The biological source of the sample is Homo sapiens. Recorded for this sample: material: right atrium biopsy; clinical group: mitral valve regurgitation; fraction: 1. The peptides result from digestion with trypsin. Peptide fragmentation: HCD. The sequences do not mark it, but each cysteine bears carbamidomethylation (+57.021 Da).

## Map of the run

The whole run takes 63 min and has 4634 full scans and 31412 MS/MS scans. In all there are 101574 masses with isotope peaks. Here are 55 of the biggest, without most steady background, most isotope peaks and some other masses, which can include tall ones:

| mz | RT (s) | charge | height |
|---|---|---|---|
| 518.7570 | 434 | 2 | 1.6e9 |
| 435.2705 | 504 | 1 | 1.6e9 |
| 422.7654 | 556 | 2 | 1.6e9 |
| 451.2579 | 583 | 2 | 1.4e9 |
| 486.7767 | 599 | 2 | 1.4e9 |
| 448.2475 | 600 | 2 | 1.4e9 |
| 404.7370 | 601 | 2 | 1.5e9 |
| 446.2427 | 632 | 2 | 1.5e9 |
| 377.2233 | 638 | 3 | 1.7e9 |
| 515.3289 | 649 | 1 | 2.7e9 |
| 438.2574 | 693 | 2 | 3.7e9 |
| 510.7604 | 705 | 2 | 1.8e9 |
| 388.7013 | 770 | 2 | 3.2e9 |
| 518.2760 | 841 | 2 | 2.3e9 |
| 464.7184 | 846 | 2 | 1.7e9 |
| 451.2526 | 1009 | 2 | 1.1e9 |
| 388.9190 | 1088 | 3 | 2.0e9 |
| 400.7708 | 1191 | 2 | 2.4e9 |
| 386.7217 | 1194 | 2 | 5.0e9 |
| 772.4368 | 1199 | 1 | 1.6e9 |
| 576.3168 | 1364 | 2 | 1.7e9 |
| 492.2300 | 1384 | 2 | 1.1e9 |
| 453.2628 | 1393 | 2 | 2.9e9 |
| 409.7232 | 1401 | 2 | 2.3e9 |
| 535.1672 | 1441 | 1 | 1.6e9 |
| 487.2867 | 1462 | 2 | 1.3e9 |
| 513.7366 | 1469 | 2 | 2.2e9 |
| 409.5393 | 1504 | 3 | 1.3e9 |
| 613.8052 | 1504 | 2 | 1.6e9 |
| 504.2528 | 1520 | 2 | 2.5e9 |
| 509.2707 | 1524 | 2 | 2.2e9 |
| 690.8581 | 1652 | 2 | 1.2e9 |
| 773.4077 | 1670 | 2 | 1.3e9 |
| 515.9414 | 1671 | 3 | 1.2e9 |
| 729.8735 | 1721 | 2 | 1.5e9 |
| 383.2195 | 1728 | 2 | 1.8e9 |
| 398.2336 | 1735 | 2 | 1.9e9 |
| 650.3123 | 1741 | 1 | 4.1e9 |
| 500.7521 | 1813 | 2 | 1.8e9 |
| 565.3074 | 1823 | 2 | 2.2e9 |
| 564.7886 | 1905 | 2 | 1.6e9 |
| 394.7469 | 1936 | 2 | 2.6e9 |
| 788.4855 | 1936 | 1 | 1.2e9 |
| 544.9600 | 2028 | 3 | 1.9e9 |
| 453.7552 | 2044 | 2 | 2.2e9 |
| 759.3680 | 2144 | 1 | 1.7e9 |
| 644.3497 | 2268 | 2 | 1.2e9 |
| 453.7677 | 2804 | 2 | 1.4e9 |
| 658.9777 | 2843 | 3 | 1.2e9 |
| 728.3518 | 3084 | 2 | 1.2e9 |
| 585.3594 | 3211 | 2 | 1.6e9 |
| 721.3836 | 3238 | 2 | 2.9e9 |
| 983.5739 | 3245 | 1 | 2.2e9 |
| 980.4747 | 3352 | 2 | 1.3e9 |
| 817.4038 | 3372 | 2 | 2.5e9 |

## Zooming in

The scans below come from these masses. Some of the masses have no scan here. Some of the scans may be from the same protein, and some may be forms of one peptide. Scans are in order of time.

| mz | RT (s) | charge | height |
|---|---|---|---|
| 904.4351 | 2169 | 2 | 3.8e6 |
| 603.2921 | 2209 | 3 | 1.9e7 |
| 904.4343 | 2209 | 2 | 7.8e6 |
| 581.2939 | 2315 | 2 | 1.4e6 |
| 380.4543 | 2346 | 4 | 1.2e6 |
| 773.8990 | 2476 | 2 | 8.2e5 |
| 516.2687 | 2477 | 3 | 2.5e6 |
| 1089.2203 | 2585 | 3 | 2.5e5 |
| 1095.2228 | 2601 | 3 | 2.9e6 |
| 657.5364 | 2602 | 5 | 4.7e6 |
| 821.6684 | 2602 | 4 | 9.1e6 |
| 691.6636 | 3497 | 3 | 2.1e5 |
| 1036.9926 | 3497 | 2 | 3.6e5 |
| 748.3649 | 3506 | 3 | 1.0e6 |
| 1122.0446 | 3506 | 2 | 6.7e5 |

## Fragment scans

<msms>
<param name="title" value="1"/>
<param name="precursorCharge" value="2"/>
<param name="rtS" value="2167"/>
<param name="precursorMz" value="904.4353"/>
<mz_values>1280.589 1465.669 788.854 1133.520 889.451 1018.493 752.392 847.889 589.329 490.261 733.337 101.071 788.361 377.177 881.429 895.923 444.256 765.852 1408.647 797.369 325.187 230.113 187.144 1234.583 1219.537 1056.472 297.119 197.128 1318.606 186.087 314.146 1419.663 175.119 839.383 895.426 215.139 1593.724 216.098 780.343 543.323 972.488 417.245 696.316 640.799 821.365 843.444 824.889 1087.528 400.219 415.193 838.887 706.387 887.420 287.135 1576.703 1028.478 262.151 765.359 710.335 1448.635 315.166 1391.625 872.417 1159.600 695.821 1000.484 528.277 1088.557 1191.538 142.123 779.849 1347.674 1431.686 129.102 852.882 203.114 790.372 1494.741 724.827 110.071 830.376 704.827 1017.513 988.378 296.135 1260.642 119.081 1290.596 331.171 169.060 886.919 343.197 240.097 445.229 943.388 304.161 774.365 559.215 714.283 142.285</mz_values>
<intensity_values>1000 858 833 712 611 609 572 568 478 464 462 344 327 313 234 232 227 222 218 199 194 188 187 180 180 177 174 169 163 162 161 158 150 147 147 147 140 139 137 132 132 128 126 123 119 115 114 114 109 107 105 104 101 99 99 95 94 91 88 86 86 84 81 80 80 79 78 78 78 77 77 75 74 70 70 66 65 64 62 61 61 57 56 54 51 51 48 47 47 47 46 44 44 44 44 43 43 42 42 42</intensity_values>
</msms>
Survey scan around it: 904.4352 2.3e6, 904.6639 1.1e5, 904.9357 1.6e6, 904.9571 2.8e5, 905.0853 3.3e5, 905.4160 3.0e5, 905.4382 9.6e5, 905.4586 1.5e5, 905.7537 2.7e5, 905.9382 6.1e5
Suggested sequence: ITQGQFDEHYVLS[+27.9949]SR
Match confidence: likely
Other possibilities: ITQGQFDEHYVLSS[+27.9949]R - long shot
Too few site-determining ions to place the modification firmly.
From: Creatine kinase S-type, mitochondrial (CKMT2, P17540)
Labelled peaks (top candidate): 175.119 (y1), 262.151 (y2), 377.177 (y3), 490.261 (y4), 589.329 (y5), 752.392 (y6), 889.451 (y7), 445.229 (y7 2+), 1018.493 (y8), 1133.520 (y9), 1280.589 (y10), 640.799 (y10 2+), 1408.647 (y11), 704.827 (y11 2+), 1465.669 (y12), 733.337 (y12 2+), 1593.724 (y13), 797.369 (y13 2+), 847.889 (y14 2+), 215.139 (b2), 343.197 (b3), 400.219 (b4), 528.277 (b5), 790.372 (b7), 1056.472 (b9), 1219.537 (b10), 1318.606 (b11), 1431.686 (b12), 872.417 (y7-NH3), 1000.484 (y8-H2O), 1391.625 (y11-NH3), 695.821 (y11-H2O 2+), 696.316 (y11-NH3 2+), 1448.635 (y12-NH3), 724.827 (y12-NH3 2+), 1576.703 (y13-NH3), 788.361 (y13-H2O 2+), 788.854 (y13-NH3 2+), 838.887 (y14-H2O 2+), 839.383 (y14-NH3 2+), 197.128 (b2-H2O), 325.187 (b3-H2O), 187.144 (a2), 1028.478 (a9), 1191.538 (a10), 895.426 (precursor-H2O 2+), 895.923 (precursor-NH3 2+), 186.087 (int. QG), 230.113 (int. TQ), 287.135 (int. TQG), 314.146 (int. QGQ), 415.193 (int. TQGQ), 101.071 (immonium Q), 110.071 (immonium H)

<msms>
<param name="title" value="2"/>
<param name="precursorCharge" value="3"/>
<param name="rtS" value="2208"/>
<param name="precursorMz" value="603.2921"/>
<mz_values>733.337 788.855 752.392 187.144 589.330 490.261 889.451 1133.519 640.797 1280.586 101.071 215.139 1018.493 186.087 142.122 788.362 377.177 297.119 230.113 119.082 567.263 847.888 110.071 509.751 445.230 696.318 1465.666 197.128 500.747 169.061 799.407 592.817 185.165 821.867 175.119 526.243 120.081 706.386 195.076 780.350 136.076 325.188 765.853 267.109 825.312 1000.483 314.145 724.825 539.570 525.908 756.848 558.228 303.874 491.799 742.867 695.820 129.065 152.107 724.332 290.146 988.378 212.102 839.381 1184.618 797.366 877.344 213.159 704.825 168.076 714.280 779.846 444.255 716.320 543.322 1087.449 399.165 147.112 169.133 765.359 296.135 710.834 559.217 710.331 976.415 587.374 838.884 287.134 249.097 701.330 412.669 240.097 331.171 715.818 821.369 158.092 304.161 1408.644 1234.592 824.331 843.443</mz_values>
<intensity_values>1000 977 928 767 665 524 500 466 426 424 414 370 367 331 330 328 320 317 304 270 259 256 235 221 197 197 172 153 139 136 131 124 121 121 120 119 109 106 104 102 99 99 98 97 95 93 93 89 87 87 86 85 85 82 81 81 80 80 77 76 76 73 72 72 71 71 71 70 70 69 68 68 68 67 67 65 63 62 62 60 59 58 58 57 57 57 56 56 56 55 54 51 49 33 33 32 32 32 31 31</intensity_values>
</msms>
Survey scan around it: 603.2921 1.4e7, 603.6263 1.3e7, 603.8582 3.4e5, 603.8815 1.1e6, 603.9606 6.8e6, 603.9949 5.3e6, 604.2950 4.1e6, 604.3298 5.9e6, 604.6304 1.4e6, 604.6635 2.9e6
Suggested sequence: ITQGQFDEHYVLSS[+27.9949]R
Match confidence: very likely
Other possibilities: ITQGQFDEHYVLS[+27.9949]SR - long shot
Too few site-determining ions to place the modification firmly.
From: Creatine kinase S-type, mitochondrial (CKMT2, P17540)
Labelled peaks (top candidate): 175.119 (y1), 290.146 (y2), 377.177 (y3), 490.261 (y4), 589.330 (y5), 752.392 (y6), 889.451 (y7), 445.230 (y7 2+), 1018.493 (y8), 509.751 (y8 2+), 1133.519 (y9), 567.263 (y9 2+), 1280.586 (y10), 640.797 (y10 2+), 1408.644 (y11), 704.825 (y11 2+), 1465.666 (y12), 733.337 (y12 2+), 797.366 (y13 2+), 847.888 (y14 2+), 215.139 (b2), 158.092 (y1-NH3), 1000.483 (y8-H2O), 500.747 (y8-H2O 2+), 695.820 (y11-H2O 2+), 696.318 (y11-NH3 2+), 724.332 (y12-H2O 2+), 724.825 (y12-NH3 2+), 788.362 (y13-H2O 2+), 788.855 (y13-NH3 2+), 838.884 (y14-H2O 2+), 839.381 (y14-NH3 2+), 197.128 (b2-H2O), 325.188 (b3-H2O), 187.144 (a2), 185.165 (int. VL-CO), 186.087 (int. QG), 212.102 (int. TQ-H2O), 213.159 (int. VL), 230.113 (int. TQ), 249.097 (int. EH-H2O), 267.109 (int. EH), 287.134 (int. TQG), 314.145 (int. QGQ), 101.071 (immonium Q), 110.071 (immonium H), 120.081 (immonium F), 136.076 (immonium Y)

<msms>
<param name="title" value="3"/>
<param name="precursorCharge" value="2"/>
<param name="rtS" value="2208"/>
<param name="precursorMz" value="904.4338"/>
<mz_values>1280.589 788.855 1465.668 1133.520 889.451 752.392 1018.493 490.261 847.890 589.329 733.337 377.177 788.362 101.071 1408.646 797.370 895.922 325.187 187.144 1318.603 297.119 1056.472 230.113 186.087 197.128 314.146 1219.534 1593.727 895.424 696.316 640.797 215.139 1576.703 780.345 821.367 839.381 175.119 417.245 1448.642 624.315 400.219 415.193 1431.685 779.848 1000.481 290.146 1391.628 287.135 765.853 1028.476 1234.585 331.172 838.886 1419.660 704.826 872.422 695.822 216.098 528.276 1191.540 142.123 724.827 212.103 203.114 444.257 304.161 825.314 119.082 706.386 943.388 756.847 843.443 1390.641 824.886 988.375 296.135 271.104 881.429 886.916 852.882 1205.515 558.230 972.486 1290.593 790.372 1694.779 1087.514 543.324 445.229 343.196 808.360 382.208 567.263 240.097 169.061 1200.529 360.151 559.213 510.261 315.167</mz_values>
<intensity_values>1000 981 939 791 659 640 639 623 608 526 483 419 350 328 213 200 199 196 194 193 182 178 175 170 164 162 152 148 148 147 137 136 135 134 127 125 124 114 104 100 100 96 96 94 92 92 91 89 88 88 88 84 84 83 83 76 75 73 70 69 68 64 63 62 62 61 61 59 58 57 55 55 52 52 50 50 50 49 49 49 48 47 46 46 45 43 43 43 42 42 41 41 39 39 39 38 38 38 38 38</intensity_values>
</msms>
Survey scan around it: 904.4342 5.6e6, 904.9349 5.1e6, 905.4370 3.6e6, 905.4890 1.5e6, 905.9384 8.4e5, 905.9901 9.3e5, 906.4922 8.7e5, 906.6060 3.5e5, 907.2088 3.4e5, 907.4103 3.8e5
The same neutral mass as scan 2, in a different charge state and at about the same time. Recurring here: scan 2's y10, y10 2+, y11, y11 2+, y12, y12 2+, y13 2+ and y14 2+.
Suggested sequence: ITQGQFDEHYVLSS[+27.9949]R
Match confidence: likely
Other possibilities: ITQGQFDEHYVLS[+27.9949]SR - long shot
Too few site-determining ions to place the modification firmly.
From: Creatine kinase S-type, mitochondrial (CKMT2, P17540)
Labelled peaks (top candidate): 175.119 (y1), 290.146 (y2), 377.177 (y3), 490.261 (y4), 589.329 (y5), 752.392 (y6), 889.451 (y7), 445.229 (y7 2+), 1018.493 (y8), 1133.520 (y9), 567.263 (y9 2+), 1280.589 (y10), 640.797 (y10 2+), 1408.646 (y11), 704.826 (y11 2+), 1465.668 (y12), 733.337 (y12 2+), 1593.727 (y13), 797.370 (y13 2+), 1694.779 (y14), 847.890 (y14 2+), 215.139 (b2), 343.196 (b3), 400.219 (b4), 528.276 (b5), 790.372 (b7), 1056.472 (b9), 1219.534 (b10), 1318.603 (b11), 1431.685 (b12), 360.151 (y3-NH3), 872.422 (y7-NH3), 1000.481 (y8-H2O), 1390.641 (y11-H2O), 1391.628 (y11-NH3), 695.822 (y11-H2O 2+), 696.316 (y11-NH3 2+), 1448.642 (y12-NH3), 724.827 (y12-NH3 2+), 1576.703 (y13-NH3), 788.362 (y13-H2O 2+), 788.855 (y13-NH3 2+), 838.886 (y14-H2O 2+), 839.381 (y14-NH3 2+), 197.128 (b2-H2O), 325.187 (b3-H2O), 382.208 (b4-H2O), 510.261 (b5-H2O), 187.144 (a2), 1028.476 (a9), 1191.540 (a10), 895.424 (precursor-H2O 2+), 895.922 (precursor-NH3 2+), 186.087 (int. QG), 212.103 (int. TQ-H2O), 230.113 (int. TQ), 287.135 (int. TQG), 314.146 (int. QGQ), 415.193 (int. TQGQ), 101.071 (immonium Q)

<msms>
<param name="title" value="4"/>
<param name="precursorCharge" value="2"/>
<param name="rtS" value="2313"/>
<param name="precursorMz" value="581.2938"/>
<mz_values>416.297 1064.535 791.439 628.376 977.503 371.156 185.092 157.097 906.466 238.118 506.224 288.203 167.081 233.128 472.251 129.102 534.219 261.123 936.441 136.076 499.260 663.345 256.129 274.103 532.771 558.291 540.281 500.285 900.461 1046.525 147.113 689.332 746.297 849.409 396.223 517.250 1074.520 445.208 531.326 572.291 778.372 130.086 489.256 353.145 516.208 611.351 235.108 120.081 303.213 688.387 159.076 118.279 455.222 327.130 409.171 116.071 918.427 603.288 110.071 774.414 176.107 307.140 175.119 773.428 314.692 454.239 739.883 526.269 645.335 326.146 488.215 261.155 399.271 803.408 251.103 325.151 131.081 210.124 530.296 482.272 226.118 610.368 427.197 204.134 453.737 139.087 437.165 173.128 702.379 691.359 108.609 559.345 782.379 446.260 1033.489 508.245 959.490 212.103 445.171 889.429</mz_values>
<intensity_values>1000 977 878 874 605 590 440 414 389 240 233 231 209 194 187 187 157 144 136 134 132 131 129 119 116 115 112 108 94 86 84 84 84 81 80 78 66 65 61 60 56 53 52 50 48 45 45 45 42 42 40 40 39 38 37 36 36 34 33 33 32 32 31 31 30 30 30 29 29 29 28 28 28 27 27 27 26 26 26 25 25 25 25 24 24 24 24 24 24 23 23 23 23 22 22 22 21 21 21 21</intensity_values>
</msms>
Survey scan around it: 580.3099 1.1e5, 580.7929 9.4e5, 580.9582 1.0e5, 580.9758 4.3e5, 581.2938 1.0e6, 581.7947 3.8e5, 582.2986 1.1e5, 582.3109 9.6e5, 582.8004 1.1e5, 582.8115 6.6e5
Suggested sequence: PSADYPDLRK
Match confidence: very likely
From: Creatine kinase S-type, mitochondrial (CKMT2, P17540)
Labelled peaks: 147.113 (y1), 303.213 (y2), 416.297 (y3), 531.326 (y4), 628.376 (y5), 314.692 (y5 2+), 791.439 (y6), 396.223 (y6 2+), 906.466 (y7), 453.737 (y7 2+), 977.503 (y8), 489.256 (y8 2+), 1064.535 (y9), 532.771 (y9 2+), 185.092 (b2), 256.129 (b3), 371.156 (b4), 534.219 (b5), 746.297 (b7), 508.245 (b9 2+), 129.102 (y1-H2O), 130.086 (y1-NH3), 399.271 (y3-NH3), 610.368 (y5-H2O), 611.351 (y5-NH3), 773.428 (y6-H2O), 774.414 (y6-NH3), 959.490 (y8-H2O), 1046.525 (y9-H2O), 167.081 (b2-H2O), 238.118 (b3-H2O), 353.145 (b4-H2O), 516.208 (b5-H2O), 157.097 (a2), 506.224 (a5), 572.291 (precursor-H2O 2+), 131.081 (int. SA-CO), 159.076 (int. SA), 233.128 (int. YP-CO), 261.123 (int. YP), 274.103 (int. SAD), 437.165 (int. SADY), 482.272 (int. PDLR), 136.076 (immonium Y)

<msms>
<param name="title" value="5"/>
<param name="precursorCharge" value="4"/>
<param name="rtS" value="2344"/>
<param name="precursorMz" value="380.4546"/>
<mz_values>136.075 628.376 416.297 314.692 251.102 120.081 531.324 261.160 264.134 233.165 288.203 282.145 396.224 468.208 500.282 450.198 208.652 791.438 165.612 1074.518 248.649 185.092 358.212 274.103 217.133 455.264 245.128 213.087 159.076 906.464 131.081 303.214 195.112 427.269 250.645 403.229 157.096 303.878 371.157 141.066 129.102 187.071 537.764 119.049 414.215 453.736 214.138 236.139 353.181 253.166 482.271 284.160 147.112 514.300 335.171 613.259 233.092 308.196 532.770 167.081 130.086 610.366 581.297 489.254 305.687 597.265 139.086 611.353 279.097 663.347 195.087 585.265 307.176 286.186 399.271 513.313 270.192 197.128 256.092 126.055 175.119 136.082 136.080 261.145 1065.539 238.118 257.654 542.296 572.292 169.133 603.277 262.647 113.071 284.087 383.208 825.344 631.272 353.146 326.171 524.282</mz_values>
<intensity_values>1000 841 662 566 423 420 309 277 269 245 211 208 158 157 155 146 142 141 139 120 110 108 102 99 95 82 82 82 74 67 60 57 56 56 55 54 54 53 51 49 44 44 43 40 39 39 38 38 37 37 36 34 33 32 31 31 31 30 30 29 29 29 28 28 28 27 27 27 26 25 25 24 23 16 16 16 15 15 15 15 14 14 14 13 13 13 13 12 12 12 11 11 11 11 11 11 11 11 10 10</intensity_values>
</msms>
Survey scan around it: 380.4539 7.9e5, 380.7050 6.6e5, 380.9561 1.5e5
Relative to scan 4, this peptide measures about 357.22 Da heavier. Recurring here: scan 4's y5, y5 2+, y6, y6 2+, y7, y7 2+, y8 2+ and y9 2+. Shifted by that mass: that scan's b2 to 542.296 (b5 here).
Suggested sequence: LFPPSADYPDLRK
Match confidence: near certain
From: Creatine kinase S-type, mitochondrial (CKMT2, P17540)
Labelled peaks: 147.112 (y1), 303.214 (y2), 416.297 (y3), 208.652 (y3 2+), 531.324 (y4), 628.376 (y5), 314.692 (y5 2+), 791.438 (y6), 396.224 (y6 2+), 906.464 (y7), 453.736 (y7 2+), 489.254 (y8 2+), 532.770 (y9 2+), 581.297 (y10 2+), 261.160 (b2), 358.212 (b3), 455.264 (b4), 542.296 (b5), 129.102 (y1-H2O), 130.086 (y1-NH3), 286.186 (y2-NH3), 399.271 (y3-NH3), 513.313 (y4-H2O), 514.300 (y4-NH3), 257.654 (y4-NH3 2+), 610.366 (y5-H2O), 611.353 (y5-NH3), 305.687 (y5-H2O 2+), 572.292 (y10-H2O 2+), 524.282 (b5-H2O), 233.165 (a2), 427.269 (a4), 131.081 (int. SA-CO), 141.066 (int. SA-H2O), 157.096 (int. PS-CO), 159.076 (int. SA), 167.081 (int. PS-H2O), 185.092 (int. PS), 187.071 (int. AD), 195.112 (int. PP), 213.087 (int. PD), 217.133 (int. FP-CO), 245.128 (int. FP), 251.102 (int. DY-CO), 256.092 (int. SAD-H2O), 264.134 (int. PPS-H2O), 270.192 (int. LR), 274.103 (int. SAD), 279.097 (int. DY), 282.145 (int. PPS), 326.171 (int. PDL), 353.181 (int. PPSA), 371.157 (int. PSAD), 468.208 (int. PPSAD), 482.271 (int. PDLR), 631.272 (int. PPSADY), 120.081 (immonium F), 136.075 (immonium Y)

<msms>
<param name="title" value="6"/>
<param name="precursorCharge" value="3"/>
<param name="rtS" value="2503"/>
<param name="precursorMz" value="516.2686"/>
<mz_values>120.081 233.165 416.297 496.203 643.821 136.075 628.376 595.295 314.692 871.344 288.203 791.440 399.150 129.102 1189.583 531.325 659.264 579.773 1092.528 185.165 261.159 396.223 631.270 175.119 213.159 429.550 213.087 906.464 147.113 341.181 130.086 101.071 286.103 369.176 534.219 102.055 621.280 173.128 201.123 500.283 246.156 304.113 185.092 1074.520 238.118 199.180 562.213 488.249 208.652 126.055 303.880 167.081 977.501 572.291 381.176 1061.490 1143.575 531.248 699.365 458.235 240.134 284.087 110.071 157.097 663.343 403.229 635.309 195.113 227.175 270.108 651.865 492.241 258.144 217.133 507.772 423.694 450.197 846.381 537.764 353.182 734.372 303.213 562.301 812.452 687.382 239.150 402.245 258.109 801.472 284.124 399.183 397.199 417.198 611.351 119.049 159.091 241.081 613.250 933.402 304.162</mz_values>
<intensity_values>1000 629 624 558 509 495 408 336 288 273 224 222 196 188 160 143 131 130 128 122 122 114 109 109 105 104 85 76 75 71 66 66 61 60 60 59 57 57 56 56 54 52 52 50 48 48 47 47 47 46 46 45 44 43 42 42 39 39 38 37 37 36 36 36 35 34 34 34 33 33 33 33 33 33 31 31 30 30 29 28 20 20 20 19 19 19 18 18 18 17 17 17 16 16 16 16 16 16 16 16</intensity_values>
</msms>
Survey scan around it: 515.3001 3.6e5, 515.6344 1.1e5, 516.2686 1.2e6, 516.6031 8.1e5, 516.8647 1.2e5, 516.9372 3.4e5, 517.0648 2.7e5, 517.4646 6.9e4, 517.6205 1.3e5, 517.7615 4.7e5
Relative to scan 5, the neutral mass is about 27.99 Da heavier. The peaks in common include that scan's y3, y3 2+, y4, y5, y5 2+, y6, y6 2+ and y7. Shifted by that mass, divided by the ion's charge: scan 5's y10 2+ to 595.295.
Suggested sequence: LFPPS[+27.9949]ADYPDLRK
Match confidence: very likely
From: Creatine kinase S-type, mitochondrial (CKMT2, P17540)
Labelled peaks: 147.113 (y1), 303.213 (y2), 416.297 (y3), 208.652 (y3 2+), 531.325 (y4), 628.376 (y5), 314.692 (y5 2+), 791.440 (y6), 396.223 (y6 2+), 906.464 (y7), 977.501 (y8), 1092.528 (y9), 1189.583 (y10), 595.295 (y10 2+), 397.199 (y10 3+), 643.821 (y11 2+), 429.550 (y11 3+), 261.159 (b2), 129.102 (y1-H2O), 130.086 (y1-NH3), 611.351 (y5-NH3), 1074.520 (y9-H2O), 537.764 (y9-H2O 2+), 635.309 (y11-NH3 2+), 233.165 (a2), 185.092 (int. PS[+27.9949]-CO), 195.113 (int. PP), 213.087 (int. PS[+27.9949]), 284.124 (int. PS[+27.9949]A), 381.176 (int. PPS[+27.9949]A), 399.150 (int. PS[+27.9949]AD), 496.203 (int. PPS[+27.9949]AD), 562.213 (int. PS[+27.9949]ADY), 659.264 (int. PPS[+27.9949]ADY), 120.081 (immonium F), 136.075 (immonium Y)

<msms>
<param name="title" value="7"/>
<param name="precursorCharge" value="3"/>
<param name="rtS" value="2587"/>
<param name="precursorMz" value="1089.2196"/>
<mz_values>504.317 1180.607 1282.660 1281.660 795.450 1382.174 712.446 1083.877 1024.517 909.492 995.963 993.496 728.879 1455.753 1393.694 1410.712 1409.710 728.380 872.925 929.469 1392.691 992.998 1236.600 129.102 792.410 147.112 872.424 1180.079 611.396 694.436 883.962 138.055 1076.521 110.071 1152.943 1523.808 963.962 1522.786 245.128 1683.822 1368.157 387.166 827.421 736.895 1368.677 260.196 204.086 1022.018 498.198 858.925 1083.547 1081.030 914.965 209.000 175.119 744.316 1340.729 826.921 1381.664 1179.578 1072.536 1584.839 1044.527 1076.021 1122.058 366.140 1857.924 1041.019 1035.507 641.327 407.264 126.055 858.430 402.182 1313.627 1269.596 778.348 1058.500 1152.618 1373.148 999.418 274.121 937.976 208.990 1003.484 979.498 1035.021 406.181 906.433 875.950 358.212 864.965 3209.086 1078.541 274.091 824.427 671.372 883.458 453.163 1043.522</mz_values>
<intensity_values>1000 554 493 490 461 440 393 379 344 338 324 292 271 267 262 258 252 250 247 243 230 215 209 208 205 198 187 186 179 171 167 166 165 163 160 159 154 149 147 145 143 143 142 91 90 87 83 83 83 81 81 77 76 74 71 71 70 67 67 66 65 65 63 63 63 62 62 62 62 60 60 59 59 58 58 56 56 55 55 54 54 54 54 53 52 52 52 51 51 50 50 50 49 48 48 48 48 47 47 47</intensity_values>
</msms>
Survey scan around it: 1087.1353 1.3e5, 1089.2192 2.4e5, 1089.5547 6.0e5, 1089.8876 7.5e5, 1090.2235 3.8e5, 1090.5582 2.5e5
Suggested sequence: LRNKVTPN[-17.0265]GYTLDQCIQTGVDNPGHPFIK
Match confidence: likely
From: Creatine kinase S-type, mitochondrial (CKMT2, P17540), if the peptide is right
Labelled peaks: 147.112 (y1), 260.196 (y2), 407.264 (y3), 504.317 (y4), 795.450 (y7), 909.492 (y8), 1024.517 (y9), 1180.607 (y11), 1281.660 (y12), 641.327 (y12 2+), 1409.710 (y13), 1522.786 (y14), 611.396 (b5), 712.446 (b6), 1340.729 (b12), 1455.753 (b13), 728.380 (b13 2+), 792.410 (b14 2+), 872.424 (b15 2+), 992.998 (b17 2+), 1043.522 (b18 2+), 1381.664 (b25 2+), 129.102 (y1-H2O), 1392.691 (y13-NH3), 694.436 (b6-H2O), 1373.148 (b25-NH3 2+), 1083.547 (precursor-NH3 3+), 245.128 (int. PF), 274.121 (int. CI), 358.212 (int. PFI), 402.182 (int. QCI), 406.181 (int. NPGH), 110.071 (immonium H), 728.879 (b13 2+ 13C), 872.925 (b15 2+ 13C), 993.496 (b17 2+ 13C), 1282.660 (y12 13C), 1393.694 (y13-NH3 13C), 1410.712 (y13 13C)

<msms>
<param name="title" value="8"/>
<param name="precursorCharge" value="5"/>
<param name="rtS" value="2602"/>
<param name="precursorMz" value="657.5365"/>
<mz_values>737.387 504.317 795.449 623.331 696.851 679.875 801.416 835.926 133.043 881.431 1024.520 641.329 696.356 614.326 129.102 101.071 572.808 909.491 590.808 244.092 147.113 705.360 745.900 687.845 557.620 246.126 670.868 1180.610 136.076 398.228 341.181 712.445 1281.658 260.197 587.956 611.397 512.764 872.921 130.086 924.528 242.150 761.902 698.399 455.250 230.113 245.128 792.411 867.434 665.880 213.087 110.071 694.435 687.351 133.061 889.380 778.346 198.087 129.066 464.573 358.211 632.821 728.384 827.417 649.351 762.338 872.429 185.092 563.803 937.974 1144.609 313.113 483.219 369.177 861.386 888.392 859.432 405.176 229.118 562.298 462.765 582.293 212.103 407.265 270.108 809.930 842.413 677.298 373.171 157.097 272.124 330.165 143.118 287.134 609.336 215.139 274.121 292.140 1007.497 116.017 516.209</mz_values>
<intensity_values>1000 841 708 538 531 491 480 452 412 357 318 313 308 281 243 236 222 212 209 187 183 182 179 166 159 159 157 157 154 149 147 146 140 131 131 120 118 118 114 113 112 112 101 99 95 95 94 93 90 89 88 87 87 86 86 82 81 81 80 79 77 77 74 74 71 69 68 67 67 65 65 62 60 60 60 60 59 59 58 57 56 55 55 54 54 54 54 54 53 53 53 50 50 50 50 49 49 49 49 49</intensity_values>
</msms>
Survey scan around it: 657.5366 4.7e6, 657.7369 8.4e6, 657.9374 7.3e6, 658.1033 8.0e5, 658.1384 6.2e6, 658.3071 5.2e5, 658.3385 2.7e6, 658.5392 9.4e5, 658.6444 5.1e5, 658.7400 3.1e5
Suggested sequence: LRNKVTPN[+0.9840]GYTLDQCIQTGVDNPGHPFIK
Match confidence: near certain
From: Creatine kinase S-type, mitochondrial (CKMT2, P17540)
Labelled peaks: 147.113 (y1), 260.197 (y2), 407.265 (y3), 504.317 (y4), 698.399 (y6), 795.449 (y7), 398.228 (y7 2+), 909.491 (y8), 455.250 (y8 2+), 1024.520 (y9), 512.764 (y9 2+), 562.298 (y10 2+), 1180.610 (y11), 590.808 (y11 2+), 1281.658 (y12), 641.329 (y12 2+), 705.360 (y13 2+), 761.902 (y14 2+), 611.397 (b5), 712.445 (b6), 924.528 (b8), 462.765 (b8 2+), 1144.609 (b10), 572.808 (b10 2+), 623.331 (b11 2+), 679.875 (b12 2+), 737.387 (b13 2+), 801.416 (b14 2+), 881.431 (b15 2+), 587.956 (b15 3+), 937.974 (b16 2+), 129.102 (y1-H2O), 130.086 (y1-NH3), 1007.497 (y9-NH3), 582.293 (y11-NH3 2+), 632.821 (y12-NH3 2+), 696.356 (y13-H2O 2+), 696.851 (y13-NH3 2+), 694.435 (b6-H2O), 563.803 (b10-H2O 2+), 614.326 (b11-H2O 2+), 670.868 (b12-H2O 2+), 728.384 (b13-H2O 2+), 792.411 (b14-H2O 2+), 872.429 (b15-H2O 2+), 872.921 (b15-NH3 2+), 157.097 (int. GV), 185.092 (int. PN[+0.9840]-CO), 212.103 (int. NP), 213.087 (int. PN[+0.9840]), 215.139 (int. TL), 229.118 (int. LD), 230.113 (int. QT), 242.150 (int. IQ), 244.092 (int. DQ), 245.128 (int. PF), 246.126 (int. CI-CO), 270.108 (int. PN[+0.9840]G), 272.124 (int. GVD), 274.121 (int. CI), 287.134 (int. QTG), 292.140 (int. PGH), 330.165 (int. TLD), 358.211 (int. PFI), 373.171 (int. TGVD), 101.071 (immonium Q), 110.071 (immonium H), 133.043 (immonium C(cam)), 136.076 (immonium Y)

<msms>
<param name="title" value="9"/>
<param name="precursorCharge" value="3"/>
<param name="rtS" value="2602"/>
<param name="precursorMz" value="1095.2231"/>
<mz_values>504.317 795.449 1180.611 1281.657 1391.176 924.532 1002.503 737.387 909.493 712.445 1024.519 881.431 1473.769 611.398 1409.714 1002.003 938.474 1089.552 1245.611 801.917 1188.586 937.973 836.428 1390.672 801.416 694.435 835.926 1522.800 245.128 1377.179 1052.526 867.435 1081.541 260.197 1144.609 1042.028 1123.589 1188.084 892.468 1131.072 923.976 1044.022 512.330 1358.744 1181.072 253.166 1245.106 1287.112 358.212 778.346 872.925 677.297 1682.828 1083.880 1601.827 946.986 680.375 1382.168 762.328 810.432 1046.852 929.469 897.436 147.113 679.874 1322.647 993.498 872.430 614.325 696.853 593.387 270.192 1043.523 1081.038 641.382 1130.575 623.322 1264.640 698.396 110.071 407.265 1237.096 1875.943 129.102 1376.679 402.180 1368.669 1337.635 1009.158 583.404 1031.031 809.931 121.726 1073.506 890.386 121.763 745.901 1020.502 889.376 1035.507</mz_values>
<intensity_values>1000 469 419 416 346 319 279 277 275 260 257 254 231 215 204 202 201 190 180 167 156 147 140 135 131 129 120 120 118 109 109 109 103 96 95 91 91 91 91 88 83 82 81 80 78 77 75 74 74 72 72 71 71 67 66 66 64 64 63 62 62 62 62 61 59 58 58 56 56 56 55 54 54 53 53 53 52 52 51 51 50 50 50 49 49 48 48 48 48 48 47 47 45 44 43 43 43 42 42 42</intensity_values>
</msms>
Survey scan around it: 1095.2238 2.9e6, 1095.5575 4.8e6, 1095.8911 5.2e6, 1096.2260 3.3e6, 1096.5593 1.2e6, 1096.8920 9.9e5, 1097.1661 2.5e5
Same neutral mass as scan 8, in a different charge state and at about the same time. Recurring here: that scan's y3, y4, y6, y7, y8, y9, y11 and y12.
Suggested sequence: LRNKVTPN[+0.9840]GYTLDQCIQTGVDNPGHPFIK
Match confidence: very likely
From: Creatine kinase S-type, mitochondrial (CKMT2, P17540)
Labelled peaks: 147.113 (y1), 260.197 (y2), 407.265 (y3), 504.317 (y4), 641.382 (y5), 698.396 (y6), 795.449 (y7), 909.493 (y8), 1024.519 (y9), 1123.589 (y10), 1180.611 (y11), 1281.657 (y12), 1409.714 (y13), 1522.800 (y14), 1682.828 (y15), 270.192 (b2), 512.330 (b4), 611.398 (b5), 712.445 (b6), 924.532 (b8), 1144.609 (b10), 1358.744 (b12), 679.874 (b12 2+), 1473.769 (b13), 737.387 (b13 2+), 1601.827 (b14), 801.416 (b14 2+), 881.431 (b15 2+), 937.973 (b16 2+), 1002.003 (b17 2+), 1052.526 (b18 2+), 1081.038 (b19 2+), 1130.575 (b20 2+), 1188.084 (b21 2+), 1245.106 (b22 2+), 1390.672 (b25 2+), 129.102 (y1-H2O), 892.468 (y8-NH3), 1264.640 (y12-NH3), 696.853 (y13-NH3 2+), 897.436 (y16-NH3 2+), 253.166 (b2-NH3), 593.387 (b5-H2O), 694.435 (b6-H2O), 614.325 (b11-H2O 2+), 872.430 (b15-H2O 2+), 872.925 (b15-NH3 2+), 929.469 (b16-NH3 2+), 993.498 (b17-NH3 2+), 1043.523 (b18-H2O 2+), 1044.022 (b18-NH3 2+), 1382.168 (b25-NH3 2+), 583.404 (a5), 1089.552 (precursor-NH3 3+), 245.128 (int. PF), 358.212 (int. PFI), 402.180 (int. QCI), 110.071 (immonium H), 680.375 (b12 2+ 13C), 801.917 (b14 2+ 13C), 938.474 (b16 2+ 13C), 1002.503 (b17 2+ 13C), 1081.541 (b19 2+ 13C), 1131.072 (b20 2+ 13C), 1188.586 (b21 2+ 13C), 1245.611 (b22 2+ 13C), 1391.176 (b25 2+ 13C)

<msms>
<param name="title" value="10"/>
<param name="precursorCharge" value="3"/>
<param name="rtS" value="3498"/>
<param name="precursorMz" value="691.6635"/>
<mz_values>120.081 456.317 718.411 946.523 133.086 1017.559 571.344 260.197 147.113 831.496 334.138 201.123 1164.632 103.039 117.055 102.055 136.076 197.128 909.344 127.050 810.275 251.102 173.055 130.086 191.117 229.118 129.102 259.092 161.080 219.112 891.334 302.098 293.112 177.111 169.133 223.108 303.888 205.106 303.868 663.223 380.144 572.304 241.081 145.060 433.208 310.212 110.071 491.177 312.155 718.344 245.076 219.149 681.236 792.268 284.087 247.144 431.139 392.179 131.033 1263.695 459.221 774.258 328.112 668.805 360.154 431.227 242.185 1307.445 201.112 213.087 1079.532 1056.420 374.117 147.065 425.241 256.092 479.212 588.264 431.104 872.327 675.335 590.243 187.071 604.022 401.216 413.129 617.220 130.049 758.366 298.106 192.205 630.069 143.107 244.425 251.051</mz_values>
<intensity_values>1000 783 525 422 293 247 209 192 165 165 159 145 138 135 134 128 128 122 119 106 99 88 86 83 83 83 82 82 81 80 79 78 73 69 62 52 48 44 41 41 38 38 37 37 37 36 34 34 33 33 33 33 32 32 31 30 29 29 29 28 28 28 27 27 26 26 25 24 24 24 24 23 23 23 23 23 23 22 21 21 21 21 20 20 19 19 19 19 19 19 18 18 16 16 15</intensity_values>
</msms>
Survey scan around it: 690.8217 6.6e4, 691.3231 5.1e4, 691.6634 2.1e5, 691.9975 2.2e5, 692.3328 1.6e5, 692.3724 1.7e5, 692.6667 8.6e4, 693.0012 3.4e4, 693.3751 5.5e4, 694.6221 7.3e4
Suggested sequence: GDEESYEVFADLFDPVIK
Match confidence: near certain
From: Creatine kinase S-type, mitochondrial (CKMT2, P17540)
Labelled peaks: 147.113 (y1), 260.197 (y2), 456.317 (y4), 571.344 (y5), 718.411 (y6), 831.496 (y7), 946.523 (y8), 1017.559 (y9), 1164.632 (y10), 1263.695 (y11), 173.055 (b2), 302.098 (b3), 431.139 (b4), 681.236 (b6), 810.275 (b7), 909.344 (b8), 1056.420 (b9), 129.102 (y1-H2O), 130.086 (y1-NH3), 242.185 (y2-H2O), 284.087 (b3-H2O), 413.129 (b4-H2O), 663.223 (b6-H2O), 792.268 (b7-H2O), 891.334 (b8-H2O), 145.060 (a2), 169.133 (int. PV-CO), 187.071 (int. AD), 191.117 (int. FA-CO), 197.128 (int. PV), 201.123 (int. EV-CO), 213.087 (int. DP), 219.112 (int. FA), 219.149 (int. VF-CO), 223.108 (int. SY-CO), 229.118 (int. EV), 241.081 (int. EE-H2O), 245.076 (int. DE), 247.144 (int. VF), 251.102 (int. SY), 259.092 (int. EE), 293.112 (int. YE), 310.212 (int. PVI), 312.155 (int. DPV), 334.138 (int. FAD), 360.154 (int. FDP), 374.117 (int. DEE), 380.144 (int. ESY), 392.179 (int. YEV), 425.241 (int. DPVI), 433.208 (int. VFAD), 459.221 (int. FDPV), 479.212 (int. SYEV), 102.055 (immonium E), 120.081 (immonium F), 136.076 (immonium Y)

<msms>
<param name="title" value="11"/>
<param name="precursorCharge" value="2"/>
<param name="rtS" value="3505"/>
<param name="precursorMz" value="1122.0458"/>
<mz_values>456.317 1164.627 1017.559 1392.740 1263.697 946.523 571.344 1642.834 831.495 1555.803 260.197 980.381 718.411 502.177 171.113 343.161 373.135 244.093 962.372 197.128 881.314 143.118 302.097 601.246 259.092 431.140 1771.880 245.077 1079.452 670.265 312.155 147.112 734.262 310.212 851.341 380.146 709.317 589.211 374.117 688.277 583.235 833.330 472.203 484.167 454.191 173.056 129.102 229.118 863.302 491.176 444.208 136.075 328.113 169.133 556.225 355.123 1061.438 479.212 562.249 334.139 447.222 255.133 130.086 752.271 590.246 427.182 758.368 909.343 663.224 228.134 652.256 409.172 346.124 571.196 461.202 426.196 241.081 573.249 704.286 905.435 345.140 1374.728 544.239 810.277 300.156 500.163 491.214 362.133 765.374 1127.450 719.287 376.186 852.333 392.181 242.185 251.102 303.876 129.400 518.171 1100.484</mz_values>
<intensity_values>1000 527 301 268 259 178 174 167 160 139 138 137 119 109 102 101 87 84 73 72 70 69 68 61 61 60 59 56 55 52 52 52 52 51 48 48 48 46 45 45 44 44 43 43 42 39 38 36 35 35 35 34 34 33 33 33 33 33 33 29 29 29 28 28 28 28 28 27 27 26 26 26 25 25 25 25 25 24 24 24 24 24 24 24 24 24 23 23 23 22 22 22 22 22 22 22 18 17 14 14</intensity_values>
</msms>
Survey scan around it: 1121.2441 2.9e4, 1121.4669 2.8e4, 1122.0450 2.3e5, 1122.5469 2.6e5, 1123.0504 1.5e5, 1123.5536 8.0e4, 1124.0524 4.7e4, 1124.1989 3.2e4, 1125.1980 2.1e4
Relative to scan 10, the neutral mass is about 170.11 Da heavier. Recurring here: scan 10's y4, y5, y6, y7, y8, y9, y10 and y11. Moved by the same mass: that scan's b2 to 343.161 (b4 here), b3 to 472.203 (b5 here), b4 to 601.246 (b6 here), b6 to 851.341 (b8 here), b7 to 980.381 (b9 here).
Suggested sequence: VAGDEESYEVFADLFDPVIK
Match confidence: near certain
From: Creatine kinase S-type, mitochondrial (CKMT2, P17540)
Labelled peaks: 147.112 (y1), 260.197 (y2), 456.317 (y4), 571.344 (y5), 718.411 (y6), 831.495 (y7), 946.523 (y8), 1017.559 (y9), 1164.627 (y10), 1263.697 (y11), 1392.740 (y12), 1555.803 (y13), 1642.834 (y14), 1771.880 (y15), 171.113 (b2), 228.134 (b3), 343.161 (b4), 472.203 (b5), 601.246 (b6), 688.277 (b7), 851.341 (b8), 980.381 (b9), 1079.452 (b10), 129.102 (y1-H2O), 130.086 (y1-NH3), 242.185 (y2-H2O), 1374.728 (y12-H2O), 454.191 (b5-H2O), 583.235 (b6-H2O), 670.265 (b7-H2O), 833.330 (b8-H2O), 962.372 (b9-H2O), 1061.438 (b10-H2O), 143.118 (a2), 444.208 (a5), 573.249 (a6), 169.133 (int. PV-CO), 173.056 (int. GD), 197.128 (int. PV), 229.118 (int. EV), 241.081 (int. EE-H2O), 244.093 (int. AGD), 245.077 (int. DE), 251.102 (int. SY), 259.092 (int. EE), 300.156 (int. ADL), 302.097 (int. GDE), 310.212 (int. PVI), 312.155 (int. DPV), 328.113 (int. EES-H2O), 334.139 (int. FAD), 346.124 (int. EES), 362.133 (int. ESY-H2O), 373.135 (int. AGDE), 374.117 (int. DEE), 376.186 (int. EVF), 380.146 (int. ESY), 392.181 (int. YEV), 431.140 (int. GDEE), 447.222 (int. EVFA), 479.212 (int. SYEV), 491.214 (int. DLFD), 136.075 (immonium Y)

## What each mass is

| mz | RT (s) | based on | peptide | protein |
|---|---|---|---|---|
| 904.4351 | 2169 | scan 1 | ITQGQFDEHYVLS[+27.9949]SR (site uncertain) | CKMT2 |
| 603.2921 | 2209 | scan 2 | ITQGQFDEHYVLSS[+27.9949]R (site uncertain) | CKMT2 |
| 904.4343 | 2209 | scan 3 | ITQGQFDEHYVLSS[+27.9949]R (site uncertain) | CKMT2 |
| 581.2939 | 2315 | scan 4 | PSADYPDLRK | CKMT2 |
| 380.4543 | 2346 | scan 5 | LFPPSADYPDLRK | CKMT2 |
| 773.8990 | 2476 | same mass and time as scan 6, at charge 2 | LFPPS[+27.9949]ADYPDLRK | CKMT2 |
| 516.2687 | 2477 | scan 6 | LFPPS[+27.9949]ADYPDLRK | CKMT2 |
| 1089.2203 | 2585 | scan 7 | LRNKVTPN[-17.0265]GYTLDQCIQTGVDNPGHPFIK (uncertain) | CKMT2, if the peptide is right |
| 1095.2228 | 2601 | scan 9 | LRNKVTPN[+0.9840]GYTLDQCIQTGVDNPGHPFIK | CKMT2 |
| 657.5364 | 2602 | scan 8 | LRNKVTPN[+0.9840]GYTLDQCIQTGVDNPGHPFIK | CKMT2 |
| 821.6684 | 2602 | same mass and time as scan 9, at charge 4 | LRNKVTPN[+0.9840]GYTLDQCIQTGVDNPGHPFIK | CKMT2 |
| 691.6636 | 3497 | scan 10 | GDEESYEVFADLFDPVIK | CKMT2 |
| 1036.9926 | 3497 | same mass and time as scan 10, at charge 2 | GDEESYEVFADLFDPVIK | CKMT2 |
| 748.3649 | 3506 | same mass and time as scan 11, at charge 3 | VAGDEESYEVFADLFDPVIK | CKMT2 |
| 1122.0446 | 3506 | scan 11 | VAGDEESYEVFADLFDPVIK | CKMT2 |

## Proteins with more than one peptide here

- Scans 1, 2, 3, 4, 5, 6, 8, 9, 10 and 11: 6 peptides of Creatine kinase S-type, mitochondrial (CKMT2, P17540). These scans cover residues 47-59, 76-104, 109-128 and 150-164 of its 419 residues. Scan 7 may belong here too.